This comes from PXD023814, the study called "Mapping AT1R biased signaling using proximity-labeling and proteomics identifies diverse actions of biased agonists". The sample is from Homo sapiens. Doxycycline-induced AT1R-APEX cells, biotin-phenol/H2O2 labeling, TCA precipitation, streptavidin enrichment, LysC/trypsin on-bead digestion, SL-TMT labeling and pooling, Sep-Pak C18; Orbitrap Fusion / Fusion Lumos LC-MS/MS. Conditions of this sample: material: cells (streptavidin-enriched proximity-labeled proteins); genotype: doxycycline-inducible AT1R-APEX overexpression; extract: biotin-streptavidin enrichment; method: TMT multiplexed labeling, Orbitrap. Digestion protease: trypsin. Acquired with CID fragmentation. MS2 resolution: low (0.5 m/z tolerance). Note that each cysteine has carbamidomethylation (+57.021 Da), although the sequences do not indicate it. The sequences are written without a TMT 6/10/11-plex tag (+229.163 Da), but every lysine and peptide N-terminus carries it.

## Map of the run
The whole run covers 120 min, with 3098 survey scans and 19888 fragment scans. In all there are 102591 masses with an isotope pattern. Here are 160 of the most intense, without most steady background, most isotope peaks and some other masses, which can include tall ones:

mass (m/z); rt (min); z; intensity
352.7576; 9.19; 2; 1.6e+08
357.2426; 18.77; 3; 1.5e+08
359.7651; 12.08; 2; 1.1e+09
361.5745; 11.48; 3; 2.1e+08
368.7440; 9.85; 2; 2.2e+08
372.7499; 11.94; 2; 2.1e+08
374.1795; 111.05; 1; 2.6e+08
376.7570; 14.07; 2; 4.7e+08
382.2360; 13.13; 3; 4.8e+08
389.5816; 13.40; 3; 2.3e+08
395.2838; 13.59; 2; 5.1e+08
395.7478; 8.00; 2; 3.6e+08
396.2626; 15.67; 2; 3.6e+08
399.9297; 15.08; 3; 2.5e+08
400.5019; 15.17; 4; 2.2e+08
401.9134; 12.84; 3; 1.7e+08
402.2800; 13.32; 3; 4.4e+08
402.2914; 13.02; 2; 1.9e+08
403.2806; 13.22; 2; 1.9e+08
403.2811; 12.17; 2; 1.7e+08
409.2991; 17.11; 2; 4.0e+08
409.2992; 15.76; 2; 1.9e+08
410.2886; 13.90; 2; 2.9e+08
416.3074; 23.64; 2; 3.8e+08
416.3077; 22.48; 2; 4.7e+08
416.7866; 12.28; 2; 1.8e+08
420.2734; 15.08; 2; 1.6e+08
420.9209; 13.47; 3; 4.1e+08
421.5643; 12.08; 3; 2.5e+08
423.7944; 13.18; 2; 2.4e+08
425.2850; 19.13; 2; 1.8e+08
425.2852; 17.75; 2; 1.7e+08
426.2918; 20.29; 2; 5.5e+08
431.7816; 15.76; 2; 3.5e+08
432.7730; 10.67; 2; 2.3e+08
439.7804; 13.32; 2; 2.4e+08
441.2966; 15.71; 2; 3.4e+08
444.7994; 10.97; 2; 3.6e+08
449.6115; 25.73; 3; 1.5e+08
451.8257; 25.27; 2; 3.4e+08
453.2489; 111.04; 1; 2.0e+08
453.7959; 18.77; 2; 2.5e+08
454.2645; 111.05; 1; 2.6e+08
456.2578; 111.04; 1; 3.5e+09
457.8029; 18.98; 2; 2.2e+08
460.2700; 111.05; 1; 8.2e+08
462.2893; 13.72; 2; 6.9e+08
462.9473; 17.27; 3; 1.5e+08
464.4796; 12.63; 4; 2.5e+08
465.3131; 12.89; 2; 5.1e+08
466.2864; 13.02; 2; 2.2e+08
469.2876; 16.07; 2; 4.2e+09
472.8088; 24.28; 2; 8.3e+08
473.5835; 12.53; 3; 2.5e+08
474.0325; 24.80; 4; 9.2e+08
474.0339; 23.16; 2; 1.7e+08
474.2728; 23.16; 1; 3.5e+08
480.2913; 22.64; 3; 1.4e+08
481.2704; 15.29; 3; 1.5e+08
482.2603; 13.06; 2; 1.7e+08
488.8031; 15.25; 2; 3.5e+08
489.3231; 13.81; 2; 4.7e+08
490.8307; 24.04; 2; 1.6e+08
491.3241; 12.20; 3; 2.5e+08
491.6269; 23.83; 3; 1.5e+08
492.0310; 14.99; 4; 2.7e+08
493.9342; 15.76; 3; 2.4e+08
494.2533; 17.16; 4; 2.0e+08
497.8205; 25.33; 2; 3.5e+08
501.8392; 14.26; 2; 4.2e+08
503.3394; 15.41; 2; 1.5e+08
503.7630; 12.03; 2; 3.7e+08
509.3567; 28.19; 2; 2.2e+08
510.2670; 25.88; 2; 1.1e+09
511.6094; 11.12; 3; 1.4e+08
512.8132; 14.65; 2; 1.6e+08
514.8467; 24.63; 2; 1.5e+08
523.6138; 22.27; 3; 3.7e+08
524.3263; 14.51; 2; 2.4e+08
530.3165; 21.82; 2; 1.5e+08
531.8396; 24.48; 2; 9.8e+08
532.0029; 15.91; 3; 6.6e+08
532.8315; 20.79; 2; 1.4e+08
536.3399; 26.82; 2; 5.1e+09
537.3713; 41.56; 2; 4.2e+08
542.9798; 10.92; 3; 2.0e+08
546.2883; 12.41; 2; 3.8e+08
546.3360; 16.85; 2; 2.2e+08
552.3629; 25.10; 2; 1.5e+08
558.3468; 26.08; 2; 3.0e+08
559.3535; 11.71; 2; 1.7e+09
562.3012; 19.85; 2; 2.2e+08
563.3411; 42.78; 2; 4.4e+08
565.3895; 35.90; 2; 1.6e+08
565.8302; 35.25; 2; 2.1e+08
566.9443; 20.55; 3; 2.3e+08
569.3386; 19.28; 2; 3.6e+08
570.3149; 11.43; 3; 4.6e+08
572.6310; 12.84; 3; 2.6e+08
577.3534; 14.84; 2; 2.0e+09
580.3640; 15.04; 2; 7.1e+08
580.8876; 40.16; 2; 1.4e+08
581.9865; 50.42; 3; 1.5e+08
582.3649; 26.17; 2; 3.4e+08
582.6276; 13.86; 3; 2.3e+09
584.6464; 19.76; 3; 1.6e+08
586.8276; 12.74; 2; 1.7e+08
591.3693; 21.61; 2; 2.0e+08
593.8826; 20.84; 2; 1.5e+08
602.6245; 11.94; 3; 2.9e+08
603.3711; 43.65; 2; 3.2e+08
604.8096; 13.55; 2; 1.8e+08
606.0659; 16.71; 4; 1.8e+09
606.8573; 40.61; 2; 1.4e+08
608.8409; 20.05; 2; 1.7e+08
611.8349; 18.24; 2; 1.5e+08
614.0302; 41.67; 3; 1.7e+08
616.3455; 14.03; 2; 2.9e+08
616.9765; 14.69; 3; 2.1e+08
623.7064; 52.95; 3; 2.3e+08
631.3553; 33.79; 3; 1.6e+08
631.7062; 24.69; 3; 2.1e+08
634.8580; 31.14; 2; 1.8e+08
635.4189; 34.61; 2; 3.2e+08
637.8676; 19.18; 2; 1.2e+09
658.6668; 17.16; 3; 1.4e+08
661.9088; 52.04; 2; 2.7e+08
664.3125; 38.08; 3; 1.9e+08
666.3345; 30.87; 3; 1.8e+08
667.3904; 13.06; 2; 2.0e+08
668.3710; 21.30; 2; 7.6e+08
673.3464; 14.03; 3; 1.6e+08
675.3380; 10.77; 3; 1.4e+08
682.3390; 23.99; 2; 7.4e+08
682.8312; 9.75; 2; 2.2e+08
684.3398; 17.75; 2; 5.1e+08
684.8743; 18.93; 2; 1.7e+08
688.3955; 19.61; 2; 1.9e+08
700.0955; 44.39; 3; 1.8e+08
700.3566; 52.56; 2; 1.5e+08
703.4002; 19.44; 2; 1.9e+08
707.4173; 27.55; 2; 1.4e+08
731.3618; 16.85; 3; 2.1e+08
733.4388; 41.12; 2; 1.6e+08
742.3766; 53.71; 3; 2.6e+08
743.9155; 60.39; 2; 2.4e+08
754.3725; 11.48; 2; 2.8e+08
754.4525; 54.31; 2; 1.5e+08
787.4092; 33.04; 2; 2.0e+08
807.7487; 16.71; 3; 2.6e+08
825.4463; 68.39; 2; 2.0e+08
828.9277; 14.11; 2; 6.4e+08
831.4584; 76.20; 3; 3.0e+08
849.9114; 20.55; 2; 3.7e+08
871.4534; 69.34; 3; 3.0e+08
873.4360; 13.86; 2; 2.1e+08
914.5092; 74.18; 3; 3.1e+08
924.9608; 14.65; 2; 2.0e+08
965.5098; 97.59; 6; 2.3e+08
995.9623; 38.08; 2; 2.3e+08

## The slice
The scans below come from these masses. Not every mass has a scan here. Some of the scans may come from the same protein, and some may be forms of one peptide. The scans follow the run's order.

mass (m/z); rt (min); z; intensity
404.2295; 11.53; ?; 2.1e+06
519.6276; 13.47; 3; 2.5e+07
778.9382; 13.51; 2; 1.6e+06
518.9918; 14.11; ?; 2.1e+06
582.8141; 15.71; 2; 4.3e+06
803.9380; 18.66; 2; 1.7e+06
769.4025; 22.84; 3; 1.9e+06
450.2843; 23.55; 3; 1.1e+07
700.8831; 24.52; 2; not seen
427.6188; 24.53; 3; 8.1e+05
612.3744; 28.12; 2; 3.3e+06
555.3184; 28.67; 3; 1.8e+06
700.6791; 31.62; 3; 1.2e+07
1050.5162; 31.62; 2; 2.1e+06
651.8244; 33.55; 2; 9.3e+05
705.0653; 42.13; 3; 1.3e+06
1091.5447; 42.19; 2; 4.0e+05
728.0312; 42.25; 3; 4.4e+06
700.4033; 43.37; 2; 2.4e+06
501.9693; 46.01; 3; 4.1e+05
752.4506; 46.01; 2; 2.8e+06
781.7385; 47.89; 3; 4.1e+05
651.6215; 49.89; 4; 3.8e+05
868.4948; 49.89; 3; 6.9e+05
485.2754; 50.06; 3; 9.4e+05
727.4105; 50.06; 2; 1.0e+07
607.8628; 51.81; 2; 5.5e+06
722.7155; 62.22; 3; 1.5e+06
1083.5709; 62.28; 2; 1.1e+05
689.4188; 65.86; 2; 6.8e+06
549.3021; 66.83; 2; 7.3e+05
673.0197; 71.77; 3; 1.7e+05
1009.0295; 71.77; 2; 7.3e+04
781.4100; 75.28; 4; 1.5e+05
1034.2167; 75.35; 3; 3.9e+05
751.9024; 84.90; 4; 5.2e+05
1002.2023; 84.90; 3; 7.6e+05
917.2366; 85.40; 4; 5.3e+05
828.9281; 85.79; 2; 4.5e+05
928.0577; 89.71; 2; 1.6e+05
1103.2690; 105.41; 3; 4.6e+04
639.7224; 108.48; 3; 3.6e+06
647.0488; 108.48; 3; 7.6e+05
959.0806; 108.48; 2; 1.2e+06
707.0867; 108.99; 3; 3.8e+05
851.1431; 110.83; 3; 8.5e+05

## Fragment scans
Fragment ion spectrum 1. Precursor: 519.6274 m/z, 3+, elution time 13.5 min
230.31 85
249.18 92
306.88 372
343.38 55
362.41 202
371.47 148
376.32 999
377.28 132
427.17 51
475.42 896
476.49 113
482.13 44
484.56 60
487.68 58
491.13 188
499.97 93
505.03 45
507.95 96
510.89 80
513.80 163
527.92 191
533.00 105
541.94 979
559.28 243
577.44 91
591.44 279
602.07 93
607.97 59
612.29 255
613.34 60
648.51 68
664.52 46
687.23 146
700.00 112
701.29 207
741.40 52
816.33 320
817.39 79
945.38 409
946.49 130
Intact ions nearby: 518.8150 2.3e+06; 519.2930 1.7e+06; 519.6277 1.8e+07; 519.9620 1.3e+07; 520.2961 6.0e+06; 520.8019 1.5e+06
Peak labels: 376.32 y1, 475.42 y2, 612.29 y3, 306.88 y3^2, 741.40 y4, 371.47 y4^2, 499.97 y6^2, 607.97 y8^2, 559.28 b3, 687.23 b4, 816.33 b5, 945.38 b6, 541.94 b7^2, 591.44 b8^2, 513.80 parent-H2O^3, 377.28 y1 13C, 476.49 y2 13C, 613.34 y3 13C, 817.39 b5 13C, 946.49 b6 13C
Possible sequences:
#1 ISEQEEHVK | near certain, 99%

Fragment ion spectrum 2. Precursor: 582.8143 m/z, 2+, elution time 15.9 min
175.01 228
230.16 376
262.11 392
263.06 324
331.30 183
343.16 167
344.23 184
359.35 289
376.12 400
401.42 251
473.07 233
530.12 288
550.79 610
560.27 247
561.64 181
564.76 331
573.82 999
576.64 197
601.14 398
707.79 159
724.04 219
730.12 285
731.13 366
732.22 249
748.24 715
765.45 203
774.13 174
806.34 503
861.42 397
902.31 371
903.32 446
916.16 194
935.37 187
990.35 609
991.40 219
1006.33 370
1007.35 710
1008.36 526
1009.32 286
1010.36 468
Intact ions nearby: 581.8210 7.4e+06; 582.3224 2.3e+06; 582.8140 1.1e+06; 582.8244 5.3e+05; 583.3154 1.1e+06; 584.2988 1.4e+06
Peak labels: 175.01 y1, 806.34 y7, 359.35 b1, 473.07 b3, 601.14 b4, 748.24 b5, 861.42 b6, 990.35 b7, 331.30 a1, 573.82 parent-H2O^2, 991.40 b7 13C
Possible sequences:
#1 EGGQFLER | near certain, 98%

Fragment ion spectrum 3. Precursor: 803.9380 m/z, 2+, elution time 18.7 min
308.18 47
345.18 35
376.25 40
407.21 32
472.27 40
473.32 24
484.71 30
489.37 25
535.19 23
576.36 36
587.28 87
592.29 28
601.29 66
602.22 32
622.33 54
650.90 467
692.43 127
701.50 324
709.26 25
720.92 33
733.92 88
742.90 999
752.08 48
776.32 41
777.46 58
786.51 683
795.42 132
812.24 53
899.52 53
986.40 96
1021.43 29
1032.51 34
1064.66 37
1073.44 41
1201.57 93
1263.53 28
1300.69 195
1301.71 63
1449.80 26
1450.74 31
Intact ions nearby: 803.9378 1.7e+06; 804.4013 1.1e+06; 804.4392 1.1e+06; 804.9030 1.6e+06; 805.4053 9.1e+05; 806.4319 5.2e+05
Peak labels: 376.25 y1, 489.37 y2, 576.36 y3, 776.32 y5, 345.18 b1, 601.29 b5, 472.27 y2-NH3, 587.28 y10-H2O^2, 602.22 b5 13C
Possible sequences:
#1 DAGAGTEAESLK | very likely, 90%

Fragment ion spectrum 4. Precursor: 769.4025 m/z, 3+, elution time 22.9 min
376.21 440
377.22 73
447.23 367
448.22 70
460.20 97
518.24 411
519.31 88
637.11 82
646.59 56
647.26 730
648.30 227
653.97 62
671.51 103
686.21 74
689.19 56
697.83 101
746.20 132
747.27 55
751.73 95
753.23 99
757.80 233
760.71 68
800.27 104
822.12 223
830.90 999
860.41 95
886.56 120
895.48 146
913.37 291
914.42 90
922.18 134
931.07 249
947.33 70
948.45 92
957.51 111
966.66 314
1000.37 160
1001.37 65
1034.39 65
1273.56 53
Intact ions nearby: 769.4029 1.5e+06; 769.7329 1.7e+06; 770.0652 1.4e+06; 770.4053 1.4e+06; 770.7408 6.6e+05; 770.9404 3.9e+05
Peak labels: 376.21 y1, 447.23 y2, 518.24 y3, 647.26 y4, 860.41 y6, 947.33 y7, 1034.39 y8, 653.97 y11^2, 697.83 y12^2, 460.20 b2, 686.21 b4, 800.27 b5, 913.37 b6, 1000.37 b7, 637.11 b10^2, 830.90 b14^2, 671.51 b11-H2O^2, 377.22 y1 13C, 448.22 y2 13C, 519.31 y3 13C, 648.30 y4 13C, 914.42 b6 13C, 1001.37 b7 13C
Possible sequences:
#1 ETPENLSNGTSSNVEAAK | near certain, 99%

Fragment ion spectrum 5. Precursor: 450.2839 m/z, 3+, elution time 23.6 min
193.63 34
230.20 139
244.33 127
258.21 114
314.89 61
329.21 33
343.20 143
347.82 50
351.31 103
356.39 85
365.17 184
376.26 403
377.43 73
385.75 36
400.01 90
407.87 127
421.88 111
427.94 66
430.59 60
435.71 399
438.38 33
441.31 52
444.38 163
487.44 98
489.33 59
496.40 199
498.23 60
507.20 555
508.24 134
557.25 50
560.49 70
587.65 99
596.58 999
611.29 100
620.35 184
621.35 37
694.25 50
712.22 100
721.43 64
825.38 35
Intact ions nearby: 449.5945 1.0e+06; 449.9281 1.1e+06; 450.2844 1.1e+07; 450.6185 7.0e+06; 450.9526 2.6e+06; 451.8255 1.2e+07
Peak labels: 376.26 y1, 507.20 y2, 620.35 y3, 721.43 y4, 193.63 b1^2, 258.21 b2^2, 314.89 b3^2, 365.17 b4^2, 421.88 b5^2, 487.44 b6^2, 489.33 y2-H2O, 498.23 b2-NH3, 611.29 b3-NH3, 356.39 b4-H2O^2, 444.38 parent-H2O^3, 377.43 y1 13C, 508.24 y2 13C, 621.35 y3 13C
Possible sequences:
#1 REITIMK | near certain, 99%

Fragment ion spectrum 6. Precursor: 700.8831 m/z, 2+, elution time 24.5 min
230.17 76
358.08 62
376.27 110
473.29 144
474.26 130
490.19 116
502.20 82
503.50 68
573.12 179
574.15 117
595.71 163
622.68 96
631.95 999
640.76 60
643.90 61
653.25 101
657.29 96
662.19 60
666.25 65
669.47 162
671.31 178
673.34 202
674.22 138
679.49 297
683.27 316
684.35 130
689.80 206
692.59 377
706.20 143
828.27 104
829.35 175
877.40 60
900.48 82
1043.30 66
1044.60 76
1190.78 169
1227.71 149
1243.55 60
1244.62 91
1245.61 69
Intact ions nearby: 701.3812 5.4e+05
Peak labels: 502.20 y4, 829.35 y7, 473.29 b2, 673.34 b4
Possible sequences:
#1 ENVTPEVLDR | very likely, 90%

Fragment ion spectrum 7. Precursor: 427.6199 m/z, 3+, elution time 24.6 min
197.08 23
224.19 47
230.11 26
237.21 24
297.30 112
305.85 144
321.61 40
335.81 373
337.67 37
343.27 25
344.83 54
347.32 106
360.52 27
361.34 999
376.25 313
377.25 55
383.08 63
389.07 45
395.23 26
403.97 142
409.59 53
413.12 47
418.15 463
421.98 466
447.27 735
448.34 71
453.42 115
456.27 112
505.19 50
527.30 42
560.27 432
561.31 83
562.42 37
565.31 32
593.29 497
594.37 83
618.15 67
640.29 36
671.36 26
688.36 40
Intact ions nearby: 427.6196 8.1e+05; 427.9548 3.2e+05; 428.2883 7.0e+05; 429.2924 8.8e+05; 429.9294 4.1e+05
Peak labels: 376.25 y1, 447.27 y2, 560.27 y3, 688.36 y4, 344.83 y4^2, 413.12 y5^2, 343.27 b1, 456.27 b2, 593.29 b3, 297.30 b3^2, 361.34 b4^2, 418.15 b5^2, 453.42 b6^2, 671.36 y4-NH3, 565.31 a3, 377.25 y1 13C, 448.34 y2 13C, 561.31 y3 13C, 594.37 b3 13C
Possible sequences:
#1 IIHQLAK | very likely, 95%
#2 LLHQLAK | long shot, 5%

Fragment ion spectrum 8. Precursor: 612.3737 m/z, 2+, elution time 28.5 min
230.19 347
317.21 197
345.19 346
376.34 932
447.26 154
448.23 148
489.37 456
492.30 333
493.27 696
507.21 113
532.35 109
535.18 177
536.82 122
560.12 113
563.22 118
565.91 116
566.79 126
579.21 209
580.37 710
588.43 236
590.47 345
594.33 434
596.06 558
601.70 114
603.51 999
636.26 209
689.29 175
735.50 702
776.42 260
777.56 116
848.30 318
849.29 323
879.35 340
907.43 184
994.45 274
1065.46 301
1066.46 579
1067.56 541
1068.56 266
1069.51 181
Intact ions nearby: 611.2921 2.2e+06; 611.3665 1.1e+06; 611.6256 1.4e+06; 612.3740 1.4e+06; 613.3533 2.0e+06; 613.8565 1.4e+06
Peak labels: 376.34 y1, 489.37 y2, 588.43 y3, 689.29 y4, 345.19 y4^2, 776.42 y5, 907.43 y6, 317.21 b1, 535.18 b3, 636.26 b4, 735.50 b5, 848.30 b6, 507.21 a3, 603.51 parent-H2O^2, 777.56 y5 13C
Possible sequences:
#1 SMSTVLK | toss-up, 50%
#2 SMSTVIK | toss-up, 50%

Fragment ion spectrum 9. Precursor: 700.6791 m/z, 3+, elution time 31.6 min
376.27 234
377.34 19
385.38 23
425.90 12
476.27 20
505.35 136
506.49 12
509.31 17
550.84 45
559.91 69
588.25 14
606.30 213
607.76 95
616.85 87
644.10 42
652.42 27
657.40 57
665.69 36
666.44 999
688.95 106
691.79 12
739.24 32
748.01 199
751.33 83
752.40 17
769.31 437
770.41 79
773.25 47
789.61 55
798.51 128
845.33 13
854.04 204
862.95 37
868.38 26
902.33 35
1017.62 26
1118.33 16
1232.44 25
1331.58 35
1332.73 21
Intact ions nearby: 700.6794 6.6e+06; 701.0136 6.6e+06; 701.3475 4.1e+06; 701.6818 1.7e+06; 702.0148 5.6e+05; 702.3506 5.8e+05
Peak labels: 376.27 y1, 505.35 y2, 606.30 y3, 769.31 y4, 385.38 y4^2, 868.38 y5, 476.27 b2, 773.25 b5, 902.33 b6, 1118.33 b8, 559.91 b8^2, 1232.44 b9, 616.85 b9^2, 1331.58 b10, 666.44 b10^2, 748.01 b11^2, 798.51 b12^2, 862.95 b13^2, 751.33 y4-H2O, 550.84 b8-H2O^2, 607.76 b9-H2O^2, 657.40 b10-H2O^2, 854.04 b13-H2O^2, 377.34 y1 13C, 506.49 y2 13C, 752.40 y4-H2O 13C, 770.41 y4 13C, 1332.73 b10 13C
Possible sequences:
#1 MDPAEEDTNVYTEK | near certain, 99%

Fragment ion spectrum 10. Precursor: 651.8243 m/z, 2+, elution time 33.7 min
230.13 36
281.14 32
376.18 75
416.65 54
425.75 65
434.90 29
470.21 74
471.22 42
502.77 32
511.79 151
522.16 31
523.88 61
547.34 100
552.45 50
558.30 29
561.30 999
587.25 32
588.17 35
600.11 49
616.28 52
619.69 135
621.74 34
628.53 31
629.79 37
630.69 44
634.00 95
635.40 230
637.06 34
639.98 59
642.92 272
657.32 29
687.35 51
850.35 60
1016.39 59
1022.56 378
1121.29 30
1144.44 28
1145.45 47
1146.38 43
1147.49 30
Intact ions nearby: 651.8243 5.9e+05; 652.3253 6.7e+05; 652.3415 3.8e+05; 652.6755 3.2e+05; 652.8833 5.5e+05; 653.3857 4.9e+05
Peak labels: 281.14 y2, 616.28 y5, 600.11 b3, 687.35 b4, 850.35 b5, 1022.56 b7, 642.92 parent-H2O^2
Possible sequences:
#1 IQESYGDVY | near certain, 99%

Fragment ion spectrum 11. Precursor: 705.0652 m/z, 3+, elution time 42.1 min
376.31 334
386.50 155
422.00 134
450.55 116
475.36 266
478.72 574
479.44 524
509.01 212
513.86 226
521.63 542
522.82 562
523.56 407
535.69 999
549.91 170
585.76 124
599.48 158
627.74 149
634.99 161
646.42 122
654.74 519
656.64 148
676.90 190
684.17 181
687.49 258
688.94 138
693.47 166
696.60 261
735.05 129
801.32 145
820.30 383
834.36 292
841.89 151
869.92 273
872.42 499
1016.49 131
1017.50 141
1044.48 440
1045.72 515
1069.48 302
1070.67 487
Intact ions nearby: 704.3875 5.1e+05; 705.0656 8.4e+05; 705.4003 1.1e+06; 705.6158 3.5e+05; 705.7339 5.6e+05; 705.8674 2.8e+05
Peak labels: 376.31 y1, 475.36 y2, 1044.48 y9, 522.82 y9^2, 386.50 b5^2, 450.55 b7^2, 478.72 b8^2, 1069.48 b9, 535.69 b9^2, 735.05 b14^2, 820.30 b16^2, 869.92 b17^2, 513.86 y9-H2O^2
Possible sequences:
#1 AFAHDAGGLPSGTGGLVK | near certain, 99%

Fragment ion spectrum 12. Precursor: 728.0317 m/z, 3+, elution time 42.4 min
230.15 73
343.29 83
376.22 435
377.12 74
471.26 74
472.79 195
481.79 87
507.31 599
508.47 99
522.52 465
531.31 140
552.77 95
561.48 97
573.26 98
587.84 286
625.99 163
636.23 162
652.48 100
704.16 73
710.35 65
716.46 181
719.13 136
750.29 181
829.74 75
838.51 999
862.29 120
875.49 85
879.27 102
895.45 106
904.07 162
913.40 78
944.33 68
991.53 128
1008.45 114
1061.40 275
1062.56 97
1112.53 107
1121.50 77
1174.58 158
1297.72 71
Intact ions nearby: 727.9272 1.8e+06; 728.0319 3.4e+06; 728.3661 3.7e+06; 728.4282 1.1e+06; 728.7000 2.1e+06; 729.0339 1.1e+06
Peak labels: 376.22 y1, 507.31 y2, 636.23 y3, 750.29 y4, 879.27 y5, 1008.45 y6, 1121.50 y7, 561.48 y7^2, 573.26 b3, 704.16 b4, 875.49 b6, 481.79 b7^2, 1061.40 b8, 531.31 b8^2, 1174.58 b9, 587.84 b9^2, 652.48 b10^2, 838.51 b13^2, 904.07 b14^2, 862.29 y5-NH3, 944.33 b7-H2O, 472.79 b7-H2O^2, 522.52 b8-H2O^2, 552.77 y7-NH3^2 or y7-H2O^2, 377.12 y1 13C, 508.47 y2 13C, 1062.56 b8 13C
Possible sequences:
#1 DVEMGNSVIEENEMK | near certain, 99%

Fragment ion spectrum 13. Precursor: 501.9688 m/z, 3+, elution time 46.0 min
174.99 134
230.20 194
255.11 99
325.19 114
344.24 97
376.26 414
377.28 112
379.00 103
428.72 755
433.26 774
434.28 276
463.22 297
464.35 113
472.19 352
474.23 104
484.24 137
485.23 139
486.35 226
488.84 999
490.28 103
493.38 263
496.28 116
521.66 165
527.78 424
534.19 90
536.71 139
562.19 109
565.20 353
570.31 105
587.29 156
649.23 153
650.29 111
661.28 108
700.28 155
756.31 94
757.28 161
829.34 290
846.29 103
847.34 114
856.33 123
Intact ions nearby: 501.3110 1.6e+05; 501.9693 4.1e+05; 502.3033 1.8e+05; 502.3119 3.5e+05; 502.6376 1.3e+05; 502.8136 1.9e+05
Peak labels: 376.26 y1, 433.26 y2, 562.19 y3, 649.23 y4, 325.19 y4^2, 570.31 b3, 756.31 b4, 379.00 b4^2, 428.72 b5^2, 472.19 b6^2, 536.71 b7^2, 565.20 b8^2, 496.28 parent-H2O^3, 377.28 y1 13C, 434.28 y2 13C
Possible sequences:
#1 QLVWVSEGK | near certain, 99%

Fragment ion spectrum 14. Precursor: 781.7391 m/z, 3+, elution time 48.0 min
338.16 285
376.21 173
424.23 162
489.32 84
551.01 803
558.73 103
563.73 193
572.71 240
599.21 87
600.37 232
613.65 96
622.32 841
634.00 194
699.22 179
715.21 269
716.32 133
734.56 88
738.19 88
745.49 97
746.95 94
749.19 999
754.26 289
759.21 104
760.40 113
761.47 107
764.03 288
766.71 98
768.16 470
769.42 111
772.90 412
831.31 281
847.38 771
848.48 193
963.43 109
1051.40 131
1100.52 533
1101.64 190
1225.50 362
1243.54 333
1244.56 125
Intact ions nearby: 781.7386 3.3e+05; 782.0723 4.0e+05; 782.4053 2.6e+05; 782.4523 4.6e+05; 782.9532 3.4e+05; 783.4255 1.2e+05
Peak labels: 376.21 y1, 489.32 y2, 847.38 y5, 424.23 y5^2, 1100.52 y8, 551.01 y8^2, 572.71 b7^2, 1243.54 b8, 622.32 b8^2, 699.22 b10^2, 749.19 b11^2, 1225.50 b8-H2O, 715.21 a4, 600.37 y9^2 or a3, 848.48 y5 13C, 1101.64 y8 13C, 1244.56 b8 13C
Possible sequences:
#1 CHTDNTWVPGVPTCIK | very likely, 90%

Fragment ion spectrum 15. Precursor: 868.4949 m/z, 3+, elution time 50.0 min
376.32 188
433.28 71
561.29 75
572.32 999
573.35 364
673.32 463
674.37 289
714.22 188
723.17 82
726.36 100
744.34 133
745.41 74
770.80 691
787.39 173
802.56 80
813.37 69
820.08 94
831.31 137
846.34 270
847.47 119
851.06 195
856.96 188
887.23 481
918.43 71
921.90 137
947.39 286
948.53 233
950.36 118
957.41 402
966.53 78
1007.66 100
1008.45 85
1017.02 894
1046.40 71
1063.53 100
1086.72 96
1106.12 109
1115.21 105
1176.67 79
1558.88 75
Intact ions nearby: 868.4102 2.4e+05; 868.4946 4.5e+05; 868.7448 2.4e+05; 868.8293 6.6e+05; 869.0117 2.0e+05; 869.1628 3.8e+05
Peak labels: 376.32 y1, 572.32 y3, 673.32 y4, 744.34 y5, 831.31 y6, 918.43 y7, 1046.40 y8, 846.34 b7, 947.39 b8, 723.17 b13^2, 887.23 b16^2, 1017.02 b19^2, 726.36 y5-H2O, 813.37 y6-H2O, 820.08 y14-H2O^2, 770.80 b14-H2O^2, 921.90 b17-H2O^2 or b17-NH3^2, 1007.66 b19-H2O^2 or y18-NH3^2, 573.35 y3 13C, 745.41 y5 13C, 847.47 b7 13C
Possible sequences:
#1 ANSATTATPSVLTIQSSATPVK | near certain, 99%

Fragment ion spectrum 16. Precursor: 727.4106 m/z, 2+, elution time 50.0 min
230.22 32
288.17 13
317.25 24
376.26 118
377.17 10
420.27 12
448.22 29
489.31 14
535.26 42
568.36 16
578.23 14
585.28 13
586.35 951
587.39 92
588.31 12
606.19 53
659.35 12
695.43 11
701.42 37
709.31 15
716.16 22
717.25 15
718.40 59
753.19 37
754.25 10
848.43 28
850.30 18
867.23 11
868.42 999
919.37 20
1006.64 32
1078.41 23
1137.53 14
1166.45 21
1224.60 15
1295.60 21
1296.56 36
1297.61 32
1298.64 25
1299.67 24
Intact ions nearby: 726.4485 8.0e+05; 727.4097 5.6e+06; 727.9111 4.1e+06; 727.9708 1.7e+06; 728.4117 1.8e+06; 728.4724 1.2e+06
Peak labels: 376.26 y1, 489.31 y2, 586.35 y3, 701.42 y4, 848.43 y5, 919.37 y6, 1006.64 y7, 317.25 b1, 448.22 b2, 535.26 b3, 606.19 b4, 753.19 b5, 868.42 b6, 1078.41 b8, 718.40 parent-H2O^2, 377.17 y1 13C, 587.39 y3 13C, 754.25 b5 13C
Possible sequences:
#1 SMSAFDPLK | near certain, 99%

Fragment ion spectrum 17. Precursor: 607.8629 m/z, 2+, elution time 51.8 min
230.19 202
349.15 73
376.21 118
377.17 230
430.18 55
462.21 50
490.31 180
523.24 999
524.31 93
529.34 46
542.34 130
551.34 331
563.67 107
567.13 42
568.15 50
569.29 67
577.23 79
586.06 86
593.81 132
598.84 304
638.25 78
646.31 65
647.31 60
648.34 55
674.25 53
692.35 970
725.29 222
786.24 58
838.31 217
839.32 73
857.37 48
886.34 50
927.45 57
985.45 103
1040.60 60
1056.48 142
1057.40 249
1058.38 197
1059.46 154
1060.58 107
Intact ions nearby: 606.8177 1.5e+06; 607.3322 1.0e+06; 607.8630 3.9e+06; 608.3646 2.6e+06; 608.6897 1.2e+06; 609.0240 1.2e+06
Peak labels: 376.21 y3, 523.24 y4, 886.34 y7, 692.35 b4, 1040.60 b7, 674.25 b4-H2O, 598.84 parent-H2O^2, 524.31 y4 13C
Possible sequences:
#1 VLIHFSNR | likely, 80%
#2 anything else | long shot, 20%

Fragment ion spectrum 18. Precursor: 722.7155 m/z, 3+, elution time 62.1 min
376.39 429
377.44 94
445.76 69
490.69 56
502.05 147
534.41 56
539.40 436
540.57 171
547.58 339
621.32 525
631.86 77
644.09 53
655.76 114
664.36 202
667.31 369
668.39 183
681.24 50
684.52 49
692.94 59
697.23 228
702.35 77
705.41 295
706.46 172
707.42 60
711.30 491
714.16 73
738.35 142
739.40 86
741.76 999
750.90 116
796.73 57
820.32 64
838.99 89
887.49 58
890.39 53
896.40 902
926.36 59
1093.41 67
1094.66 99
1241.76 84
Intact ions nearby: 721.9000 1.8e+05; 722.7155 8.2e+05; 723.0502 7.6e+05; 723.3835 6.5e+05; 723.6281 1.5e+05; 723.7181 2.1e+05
Peak labels: 376.39 y1, 539.40 y2, 667.31 y3, 738.35 y4, 926.36 y6, 820.32 b5, 1093.41 b7, 547.58 b7^2, 664.36 b9^2, 896.40 b13^2, 655.76 b9-H2O^2 or b9-NH3^2, 377.44 y1 13C, 540.57 y2 13C, 668.39 y3 13C, 739.40 y4 13C
Possible sequences:
#1 QYADICLFSTAQYK | near certain, 99%

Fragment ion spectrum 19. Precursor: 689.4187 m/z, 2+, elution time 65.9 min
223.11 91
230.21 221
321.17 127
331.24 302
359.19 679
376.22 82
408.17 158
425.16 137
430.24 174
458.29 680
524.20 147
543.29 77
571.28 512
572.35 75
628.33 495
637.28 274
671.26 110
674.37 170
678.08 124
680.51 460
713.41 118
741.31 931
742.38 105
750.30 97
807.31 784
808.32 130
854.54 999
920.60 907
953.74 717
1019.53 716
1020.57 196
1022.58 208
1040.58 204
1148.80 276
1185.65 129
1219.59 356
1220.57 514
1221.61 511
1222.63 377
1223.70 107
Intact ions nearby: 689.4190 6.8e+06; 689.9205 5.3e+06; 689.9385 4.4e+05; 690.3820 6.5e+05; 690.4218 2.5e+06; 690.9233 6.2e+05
Peak labels: 425.16 y3, 524.20 y4, 637.28 y5, 750.30 y6, 376.22 y6^2, 807.31 y7, 920.60 y8, 1019.53 y9, 359.19 b1, 458.29 b2, 571.28 b3, 628.33 b4, 741.31 b5, 854.54 b6, 1040.58 b8, 321.17 y2-NH3, 408.17 y3-NH3, 1022.58 b8-H2O, 1185.65 b9-H2O, 331.24 a1, 430.24 a2, 543.29 a3, 713.41 a5, 680.51 parent-H2O^2, 572.35 b3 13C, 742.38 b5 13C, 808.32 y7 13C, 1020.57 y9 13C
Possible sequences:
#1 EVLGILVSYR | near certain, 99%

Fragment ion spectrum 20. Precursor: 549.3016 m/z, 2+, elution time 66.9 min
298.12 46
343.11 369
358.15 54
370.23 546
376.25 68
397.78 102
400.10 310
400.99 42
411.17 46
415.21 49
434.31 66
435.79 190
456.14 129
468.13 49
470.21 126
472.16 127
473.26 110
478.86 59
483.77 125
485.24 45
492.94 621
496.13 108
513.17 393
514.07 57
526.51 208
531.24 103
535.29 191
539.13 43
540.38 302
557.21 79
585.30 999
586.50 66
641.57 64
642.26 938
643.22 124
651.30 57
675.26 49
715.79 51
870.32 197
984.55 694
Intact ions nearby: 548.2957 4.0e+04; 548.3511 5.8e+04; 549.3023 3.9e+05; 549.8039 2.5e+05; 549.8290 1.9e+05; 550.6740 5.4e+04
Peak labels: nothing assigned
Possible sequences: no peptide assigned

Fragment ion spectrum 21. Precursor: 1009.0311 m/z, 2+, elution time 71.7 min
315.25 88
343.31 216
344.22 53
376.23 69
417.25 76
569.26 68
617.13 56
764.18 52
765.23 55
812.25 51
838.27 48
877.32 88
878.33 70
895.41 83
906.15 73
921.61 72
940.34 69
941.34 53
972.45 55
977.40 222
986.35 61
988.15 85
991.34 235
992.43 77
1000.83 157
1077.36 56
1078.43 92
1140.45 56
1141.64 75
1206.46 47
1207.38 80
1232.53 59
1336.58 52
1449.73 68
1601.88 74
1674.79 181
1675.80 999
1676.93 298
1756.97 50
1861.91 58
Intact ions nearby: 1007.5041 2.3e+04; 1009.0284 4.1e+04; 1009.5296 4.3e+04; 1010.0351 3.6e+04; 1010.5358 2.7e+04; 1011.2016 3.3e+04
Peak labels: 417.25 y4, 617.13 y6, 764.18 y7, 877.32 y8, 1077.36 y10, 1206.46 y11, 1674.79 y15, 343.31 b1, 569.26 b3, 940.34 b6, 1140.45 b8, 315.25 a1, 1000.83 parent-NH3^2, 941.34 b6 13C
Possible sequences:
#1 IPELEEAELFAEGQGR | near certain, 99%

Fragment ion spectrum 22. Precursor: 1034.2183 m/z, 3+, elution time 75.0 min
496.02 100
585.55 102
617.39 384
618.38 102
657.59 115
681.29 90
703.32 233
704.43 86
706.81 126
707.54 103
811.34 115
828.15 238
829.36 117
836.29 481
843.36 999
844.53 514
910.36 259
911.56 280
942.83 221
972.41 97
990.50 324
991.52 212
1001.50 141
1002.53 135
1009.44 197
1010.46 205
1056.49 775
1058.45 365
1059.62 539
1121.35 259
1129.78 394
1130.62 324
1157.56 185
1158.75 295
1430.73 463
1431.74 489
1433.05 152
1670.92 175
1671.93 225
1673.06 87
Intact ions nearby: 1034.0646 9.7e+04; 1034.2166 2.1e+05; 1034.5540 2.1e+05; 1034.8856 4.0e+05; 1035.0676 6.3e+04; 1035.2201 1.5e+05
Peak labels: 617.39 y4, 843.36 y6, 990.50 y7, 496.02 y7^2, 1670.92 y13, 836.29 y13^2, 703.32 b5, 972.41 b8, 1430.73 b14, 942.83 b18^2, 1056.49 b20^2, 1129.78 b21^2, 657.59 b13-H2O^2, 706.81 b14-H2O^2, 1001.50 a9, 618.38 y4 13C, 704.43 b5 13C, 844.53 y6 13C, 991.52 y7 13C, 1431.74 b14 13C, 1671.93 y13 13C
Possible sequences:
#1 VVGSMPTAGSAGSVPENLNLFPEPGSK | toss-up, 60%
#2 anything else | toss-up, 40%

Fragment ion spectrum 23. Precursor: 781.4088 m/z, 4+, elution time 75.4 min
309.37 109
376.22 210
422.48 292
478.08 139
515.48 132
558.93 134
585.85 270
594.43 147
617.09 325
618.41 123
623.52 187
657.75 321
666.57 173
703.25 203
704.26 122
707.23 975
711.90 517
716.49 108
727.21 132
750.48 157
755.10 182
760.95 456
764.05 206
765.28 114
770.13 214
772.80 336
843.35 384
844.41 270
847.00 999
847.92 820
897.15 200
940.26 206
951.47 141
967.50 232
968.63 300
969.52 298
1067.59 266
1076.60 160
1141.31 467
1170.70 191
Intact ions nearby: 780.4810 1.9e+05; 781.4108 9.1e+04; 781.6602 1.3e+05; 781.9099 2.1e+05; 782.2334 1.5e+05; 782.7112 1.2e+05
Peak labels: 376.22 y1, 617.09 y4, 309.37 y4^2, 843.35 y6, 422.48 y6^2, 847.00 y13^2, 940.26 y15^2, 968.63 y16^2, 703.25 b5, 594.43 b11^2, 666.57 b13^2, 704.26 b5 13C, 844.41 y6 13C
Possible sequences:
#1 VVGSMPTAGSAGSVPENLNLFPEPGSK and a sodium ion in place of a proton (+21.982 Da), position not fixed by the fragments | toss-up, 40%
#2 anything else | toss-up, 60%

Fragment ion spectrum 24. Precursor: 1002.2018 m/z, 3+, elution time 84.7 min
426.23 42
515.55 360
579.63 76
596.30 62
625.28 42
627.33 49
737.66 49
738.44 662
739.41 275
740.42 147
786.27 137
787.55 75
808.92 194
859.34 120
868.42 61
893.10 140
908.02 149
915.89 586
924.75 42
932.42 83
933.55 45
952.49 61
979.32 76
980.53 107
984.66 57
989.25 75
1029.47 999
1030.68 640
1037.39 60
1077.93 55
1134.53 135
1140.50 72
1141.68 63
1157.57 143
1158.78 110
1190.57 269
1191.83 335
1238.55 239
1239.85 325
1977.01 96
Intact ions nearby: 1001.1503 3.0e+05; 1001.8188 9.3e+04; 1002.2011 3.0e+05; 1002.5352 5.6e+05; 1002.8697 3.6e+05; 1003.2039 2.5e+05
Peak labels: 932.42 y7, 1029.47 y8, 515.55 y8^2, 1157.57 y9, 859.34 y14^2, 908.02 y15^2, 1134.53 y19^2, 625.28 b3, 738.44 b4, 868.42 b13^2, 924.75 b14^2, 1140.50 y9-NH3, 979.32 b15-H2O^2, 808.92 b12-H2O^2 or b12-NH3^2, 915.89 b14-H2O^2 or b14-NH3^2, 1190.57 b8 or y20^2, 739.41 b4 13C, 933.55 y7 13C, 1141.68 y9-NH3 13C
Possible sequences:
#1 FFTIPQNLPCSVTLQPGPEDTGK | very likely, 90%

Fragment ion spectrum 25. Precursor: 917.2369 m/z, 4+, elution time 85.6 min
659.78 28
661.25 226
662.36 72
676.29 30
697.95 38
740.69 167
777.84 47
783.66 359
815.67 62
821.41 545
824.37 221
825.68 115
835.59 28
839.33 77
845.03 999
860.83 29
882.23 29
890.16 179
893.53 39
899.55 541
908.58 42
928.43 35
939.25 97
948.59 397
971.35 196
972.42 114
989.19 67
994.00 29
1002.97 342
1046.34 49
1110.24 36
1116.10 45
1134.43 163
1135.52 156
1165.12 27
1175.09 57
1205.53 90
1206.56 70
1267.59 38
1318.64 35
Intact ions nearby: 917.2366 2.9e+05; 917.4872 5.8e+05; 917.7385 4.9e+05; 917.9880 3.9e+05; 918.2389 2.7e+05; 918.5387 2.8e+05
Peak labels: 661.25 y5, 824.37 y6, 971.35 y7, 1134.43 y8, 1205.53 y9, 1318.64 y10, 939.25 b13^2, 989.19 b14^2, 1110.24 b16^2, 783.66 b17^3, 821.41 b18^3, 740.69 b16^3 or b9^2, 845.03 b19^3 or y13^2, 662.36 y5 13C, 972.42 y7 13C, 1206.56 y9 13C
Possible sequences:
#1 EGIHAQQKEPMIGVNQELAYFYPELFR | near certain, 99%

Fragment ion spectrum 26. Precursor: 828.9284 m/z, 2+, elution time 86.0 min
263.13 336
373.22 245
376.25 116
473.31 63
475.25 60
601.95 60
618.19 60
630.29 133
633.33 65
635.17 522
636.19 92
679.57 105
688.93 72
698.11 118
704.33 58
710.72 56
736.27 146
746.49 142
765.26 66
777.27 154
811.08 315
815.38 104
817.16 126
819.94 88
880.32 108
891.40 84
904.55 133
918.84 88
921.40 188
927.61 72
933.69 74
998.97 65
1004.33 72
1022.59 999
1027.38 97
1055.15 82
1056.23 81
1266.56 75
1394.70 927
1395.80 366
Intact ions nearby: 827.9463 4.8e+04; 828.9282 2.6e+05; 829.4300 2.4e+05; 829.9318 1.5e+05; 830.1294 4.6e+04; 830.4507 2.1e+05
Peak labels: 263.13 y2, 635.17 y5, 736.27 y6, 880.32 y8, 1027.38 y9, 630.29 b4, 777.27 b5, 921.40 b7, 1022.59 b8, 1266.56 b10, 1394.70 b11, 373.22 y3-H2O, 618.19 y5-NH3, 1004.33 b8-H2O, 819.94 parent-H2O^2, 636.19 y5 13C, 1395.80 b11 13C
Possible sequences:
#1 SVDVFGSTPFQPF | near certain, 99%

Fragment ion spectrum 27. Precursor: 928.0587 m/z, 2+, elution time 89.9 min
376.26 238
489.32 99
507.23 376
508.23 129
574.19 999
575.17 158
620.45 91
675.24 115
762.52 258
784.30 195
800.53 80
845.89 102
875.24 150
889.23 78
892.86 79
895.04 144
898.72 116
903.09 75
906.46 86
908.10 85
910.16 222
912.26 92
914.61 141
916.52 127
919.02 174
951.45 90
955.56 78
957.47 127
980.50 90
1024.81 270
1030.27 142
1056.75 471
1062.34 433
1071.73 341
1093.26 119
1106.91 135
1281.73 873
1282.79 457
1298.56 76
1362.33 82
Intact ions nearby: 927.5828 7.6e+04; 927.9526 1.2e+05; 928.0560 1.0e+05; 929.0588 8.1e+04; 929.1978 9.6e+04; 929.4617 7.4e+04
Peak labels: 376.26 y1, 489.32 y2, 675.24 y3, 762.52 y4, 875.24 y5, 1071.73 y7, 1281.73 y9, 574.19 b4, 784.30 b6, 980.50 b8, 957.47 y6-NH3, 919.02 parent-H2O^2, 575.17 b4 13C, 1282.79 y9 13C
Possible sequences:
#1 ATGDPLPVISWLK | near certain, 99%

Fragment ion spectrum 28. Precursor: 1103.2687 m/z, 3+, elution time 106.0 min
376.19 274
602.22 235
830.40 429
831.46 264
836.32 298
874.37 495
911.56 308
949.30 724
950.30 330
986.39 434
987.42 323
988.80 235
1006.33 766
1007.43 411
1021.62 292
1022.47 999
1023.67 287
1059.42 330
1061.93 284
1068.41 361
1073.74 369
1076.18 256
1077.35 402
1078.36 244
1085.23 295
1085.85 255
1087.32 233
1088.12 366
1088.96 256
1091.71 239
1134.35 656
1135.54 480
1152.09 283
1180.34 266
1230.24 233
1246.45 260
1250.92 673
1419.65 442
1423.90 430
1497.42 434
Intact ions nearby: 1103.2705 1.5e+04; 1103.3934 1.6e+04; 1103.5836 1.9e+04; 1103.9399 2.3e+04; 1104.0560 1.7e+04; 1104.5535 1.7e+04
Peak labels: 376.19 y1, 949.30 y6, 1006.33 y7, 1077.35 y8, 1134.35 y9, 830.40 b6, 986.39 b8, 1088.12 b19^2, 1152.09 b21^2, 1180.34 b22^2, 831.46 b6 13C, 950.30 y6 13C, 987.42 b8 13C, 1007.43 y7 13C, 1078.36 y8 13C, 1135.54 y9 13C
Possible sequences:
#1 MVVTAVGVNSQTGIIFTLLGAGGEEEEK | very likely, 90%

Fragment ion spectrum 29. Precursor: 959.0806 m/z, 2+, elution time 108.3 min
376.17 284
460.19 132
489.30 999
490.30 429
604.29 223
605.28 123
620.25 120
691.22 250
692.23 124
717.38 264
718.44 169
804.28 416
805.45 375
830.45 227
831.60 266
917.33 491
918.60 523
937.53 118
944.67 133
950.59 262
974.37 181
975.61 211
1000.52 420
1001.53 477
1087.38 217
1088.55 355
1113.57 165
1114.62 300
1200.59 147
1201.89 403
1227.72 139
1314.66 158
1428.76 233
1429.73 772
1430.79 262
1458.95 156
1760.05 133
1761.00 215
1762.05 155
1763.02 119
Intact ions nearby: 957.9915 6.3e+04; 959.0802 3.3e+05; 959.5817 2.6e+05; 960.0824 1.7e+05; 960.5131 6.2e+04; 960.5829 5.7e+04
Peak labels: 376.17 y1, 489.30 y2, 604.29 y3, 717.38 y4, 830.45 y5, 1000.52 y7, 1113.57 y8, 460.19 b2, 620.25 b3, 691.22 b4, 804.28 b5, 917.33 b6, 974.37 b7, 1087.38 b8, 1200.59 b9, 1428.76 b11, 490.30 y2 13C, 692.23 b4 13C
Possible sequences:
#1 TECALLGLLLDLK | near certain, 99%

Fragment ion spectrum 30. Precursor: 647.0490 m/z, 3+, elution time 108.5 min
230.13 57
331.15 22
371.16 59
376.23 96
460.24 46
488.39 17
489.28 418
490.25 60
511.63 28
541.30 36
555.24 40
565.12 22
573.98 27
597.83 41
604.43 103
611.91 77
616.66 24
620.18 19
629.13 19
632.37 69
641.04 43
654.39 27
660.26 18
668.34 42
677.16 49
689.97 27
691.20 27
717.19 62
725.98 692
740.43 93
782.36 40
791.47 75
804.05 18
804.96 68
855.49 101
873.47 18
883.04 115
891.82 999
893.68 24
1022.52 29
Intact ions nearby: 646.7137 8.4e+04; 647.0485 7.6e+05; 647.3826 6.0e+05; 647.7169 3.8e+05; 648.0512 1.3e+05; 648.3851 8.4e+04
Peak labels: nothing assigned
Possible sequences: no confident match

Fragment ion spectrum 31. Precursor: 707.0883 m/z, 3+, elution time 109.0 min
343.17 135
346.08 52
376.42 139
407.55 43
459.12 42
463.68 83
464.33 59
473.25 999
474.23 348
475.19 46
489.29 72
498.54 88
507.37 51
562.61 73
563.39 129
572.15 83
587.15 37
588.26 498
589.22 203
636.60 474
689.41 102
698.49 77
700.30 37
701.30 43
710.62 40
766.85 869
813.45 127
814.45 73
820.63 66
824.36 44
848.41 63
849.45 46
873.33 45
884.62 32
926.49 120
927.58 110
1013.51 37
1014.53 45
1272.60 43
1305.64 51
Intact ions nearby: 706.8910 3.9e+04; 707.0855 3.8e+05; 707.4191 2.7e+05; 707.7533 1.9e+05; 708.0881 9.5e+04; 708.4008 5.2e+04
Peak labels: 473.25 y2, 588.26 y3, 848.41 y5, 489.29 y6^2, 343.17 b1, 587.15 b3, 700.30 b4, 813.45 b5, 926.49 b6, 463.68 b6^2, 1013.51 b7, 507.37 b7^2, 572.15 b8^2, 636.60 b9^2, 498.54 b7-H2O^2, 766.85 y11^2 or b11^2, 474.23 y2 13C, 589.22 y3 13C, 814.45 b5 13C
Possible sequences:
#1 IPFIILSEEFIDPK | near certain, 99%

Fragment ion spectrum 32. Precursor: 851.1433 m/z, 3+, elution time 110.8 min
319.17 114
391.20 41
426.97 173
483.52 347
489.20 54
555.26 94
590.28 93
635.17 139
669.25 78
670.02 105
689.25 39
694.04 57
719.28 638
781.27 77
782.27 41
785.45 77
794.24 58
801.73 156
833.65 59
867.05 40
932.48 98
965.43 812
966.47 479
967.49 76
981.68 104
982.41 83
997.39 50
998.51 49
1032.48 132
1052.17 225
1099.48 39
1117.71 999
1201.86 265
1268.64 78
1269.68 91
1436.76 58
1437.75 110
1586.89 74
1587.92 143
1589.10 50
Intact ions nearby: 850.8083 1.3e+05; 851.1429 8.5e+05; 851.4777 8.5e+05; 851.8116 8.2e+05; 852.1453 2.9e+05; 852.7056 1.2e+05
Peak labels: 319.17 y3, 489.20 y5, 590.28 y6, 689.25 y7, 555.26 b3, 781.27 b5, 391.20 b5^2, 483.52 b7^2, 694.04 b11^2, 932.48 b15^2, 981.68 b16^2, 1032.48 b17^2, 965.43 y9 or b7, 782.27 b5 13C
Possible sequences:
#1 VPEPEAIPPNILSYLVTGISVN | very likely, 90%

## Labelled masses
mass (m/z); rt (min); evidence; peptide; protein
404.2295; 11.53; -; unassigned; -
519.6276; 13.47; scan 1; ISEQEEHVK; PSD3
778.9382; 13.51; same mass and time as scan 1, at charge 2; ISEQEEHVK; PSD3
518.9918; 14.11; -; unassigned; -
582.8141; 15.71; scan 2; EGGQFLER; PSD3
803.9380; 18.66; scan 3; DAGAGTEAESLK; ERICH5
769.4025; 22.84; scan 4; ETPENLSNGTSSNVEAAK; PSD3
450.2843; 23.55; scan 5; REITIMK; BMP2K
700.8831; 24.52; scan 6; ENVTPEVLDR; ERICH5
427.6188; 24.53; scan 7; IIHQLAK; KPNA3 (or a close relative)
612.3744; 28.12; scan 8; SMSTVLK (I or L uncertain); ATP2B1 (or a close relative)
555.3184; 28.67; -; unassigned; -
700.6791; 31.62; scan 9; MDPAEEDTNVYTEK; SDC2
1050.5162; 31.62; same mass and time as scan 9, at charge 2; MDPAEEDTNVYTEK; SDC2
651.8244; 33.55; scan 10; IQESYGDVY; ATP2B1
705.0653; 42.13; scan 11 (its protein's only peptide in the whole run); AFAHDAGGLPSGTGGLVK; RICTOR (rests on one peptide)
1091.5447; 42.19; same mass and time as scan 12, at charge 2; DVEMGNSVIEENEMK; SLC1A3
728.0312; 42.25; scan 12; DVEMGNSVIEENEMK; SLC1A3
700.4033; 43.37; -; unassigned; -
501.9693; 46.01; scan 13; QLVWVSEGK; TJP1
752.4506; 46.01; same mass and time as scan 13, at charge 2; QLVWVSEGK; TJP1
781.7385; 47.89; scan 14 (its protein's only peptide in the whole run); CHTDNTWVPGVPTCIK; CR2 (rests on one peptide)
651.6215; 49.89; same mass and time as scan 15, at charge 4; ANSATTATPSVLTIQSSATPVK; BMP2K
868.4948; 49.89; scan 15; ANSATTATPSVLTIQSSATPVK; BMP2K
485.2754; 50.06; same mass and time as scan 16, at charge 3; SMSAFDPLK; TFG
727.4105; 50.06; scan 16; SMSAFDPLK; TFG
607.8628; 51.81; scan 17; VLIHFSNR (uncertain); PSD3, if the peptide is right
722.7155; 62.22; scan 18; QYADICLFSTAQYK; ARRB2
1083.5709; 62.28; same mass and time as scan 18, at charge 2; QYADICLFSTAQYK; ARRB2
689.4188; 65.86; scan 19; EVLGILVSYR; ARRB2
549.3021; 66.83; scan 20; unassigned; -
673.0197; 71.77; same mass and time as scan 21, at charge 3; IPELEEAELFAEGQGR; PIEZO1
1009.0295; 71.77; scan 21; IPELEEAELFAEGQGR; PIEZO1
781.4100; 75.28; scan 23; VVGSMPTAGSAGSVPENLNLFPEPGSK and a sodium ion in place of a proton (+21.982 Da), position not fixed by the fragments (only a guess); SMAP2, if the peptide is right
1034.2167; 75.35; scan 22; VVGSMPTAGSAGSVPENLNLFPEPGSK (uncertain); SMAP2, if the peptide is right
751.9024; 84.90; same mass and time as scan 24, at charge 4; FFTIPQNLPCSVTLQPGPEDTGK; ARRB2
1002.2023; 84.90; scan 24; FFTIPQNLPCSVTLQPGPEDTGK; ARRB2
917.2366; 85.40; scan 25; EGIHAQQKEPMIGVNQELAYFYPELFR; CSN1S1 of Bos taurus, a contaminant
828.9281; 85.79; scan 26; SVDVFGSTPFQPF; BMP2K
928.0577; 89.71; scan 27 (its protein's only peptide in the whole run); ATGDPLPVISWLK; ROBO2 (rests on one peptide)
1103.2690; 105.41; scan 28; MVVTAVGVNSQTGIIFTLLGAGGEEEEK; ATP2B1 (or a close relative)
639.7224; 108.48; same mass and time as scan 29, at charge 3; TECALLGLLLDLK; ATP2B1
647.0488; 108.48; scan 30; unassigned; -
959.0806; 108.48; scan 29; TECALLGLLLDLK; ATP2B1
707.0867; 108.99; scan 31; IPFIILSEEFIDPK; VANGL1
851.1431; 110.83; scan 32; VPEPEAIPPNILSYLVTGISVN; ATP2B1

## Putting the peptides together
- Scans 1, 2 and 4: 3 peptides of PH and SEC7 domain-containing protein 3 (PSD3, Q9NYI0). These scans cover residues 414-422, 488-495 and 569-586 of its 1048 residues. Scan 17 may belong here too.
- Scans 3 and 6: 2 peptides of Glutamate-rich protein 5 (ERICH5, Q6P6B1). These scans cover residues 133-144 and 264-273 of its 374 residues.
- Scans 5, 15 and 26: 3 peptides of BMP-2-inducible protein kinase (BMP2K, Q9NSY1). These scans cover residues 94-100, 376-397 and 928-940 of its 1161 residues.
- Scans 8, 10, 28, 29 and 32: 5 peptides of Plasma membrane calcium-transporting ATPase 1 (ATP2B1, P20020). These scans cover residues 49-57, 273-300, 500-521, 545-557 and 584-590 of its 1220 residues. 2 of the peptides could also come from a close relative.
- Scans 18, 19 and 24: 3 peptides of Beta-arrestin-2 (ARRB2, P32121). These scans cover residues 117-139, 238-251 and 314-323 of its 409 residues.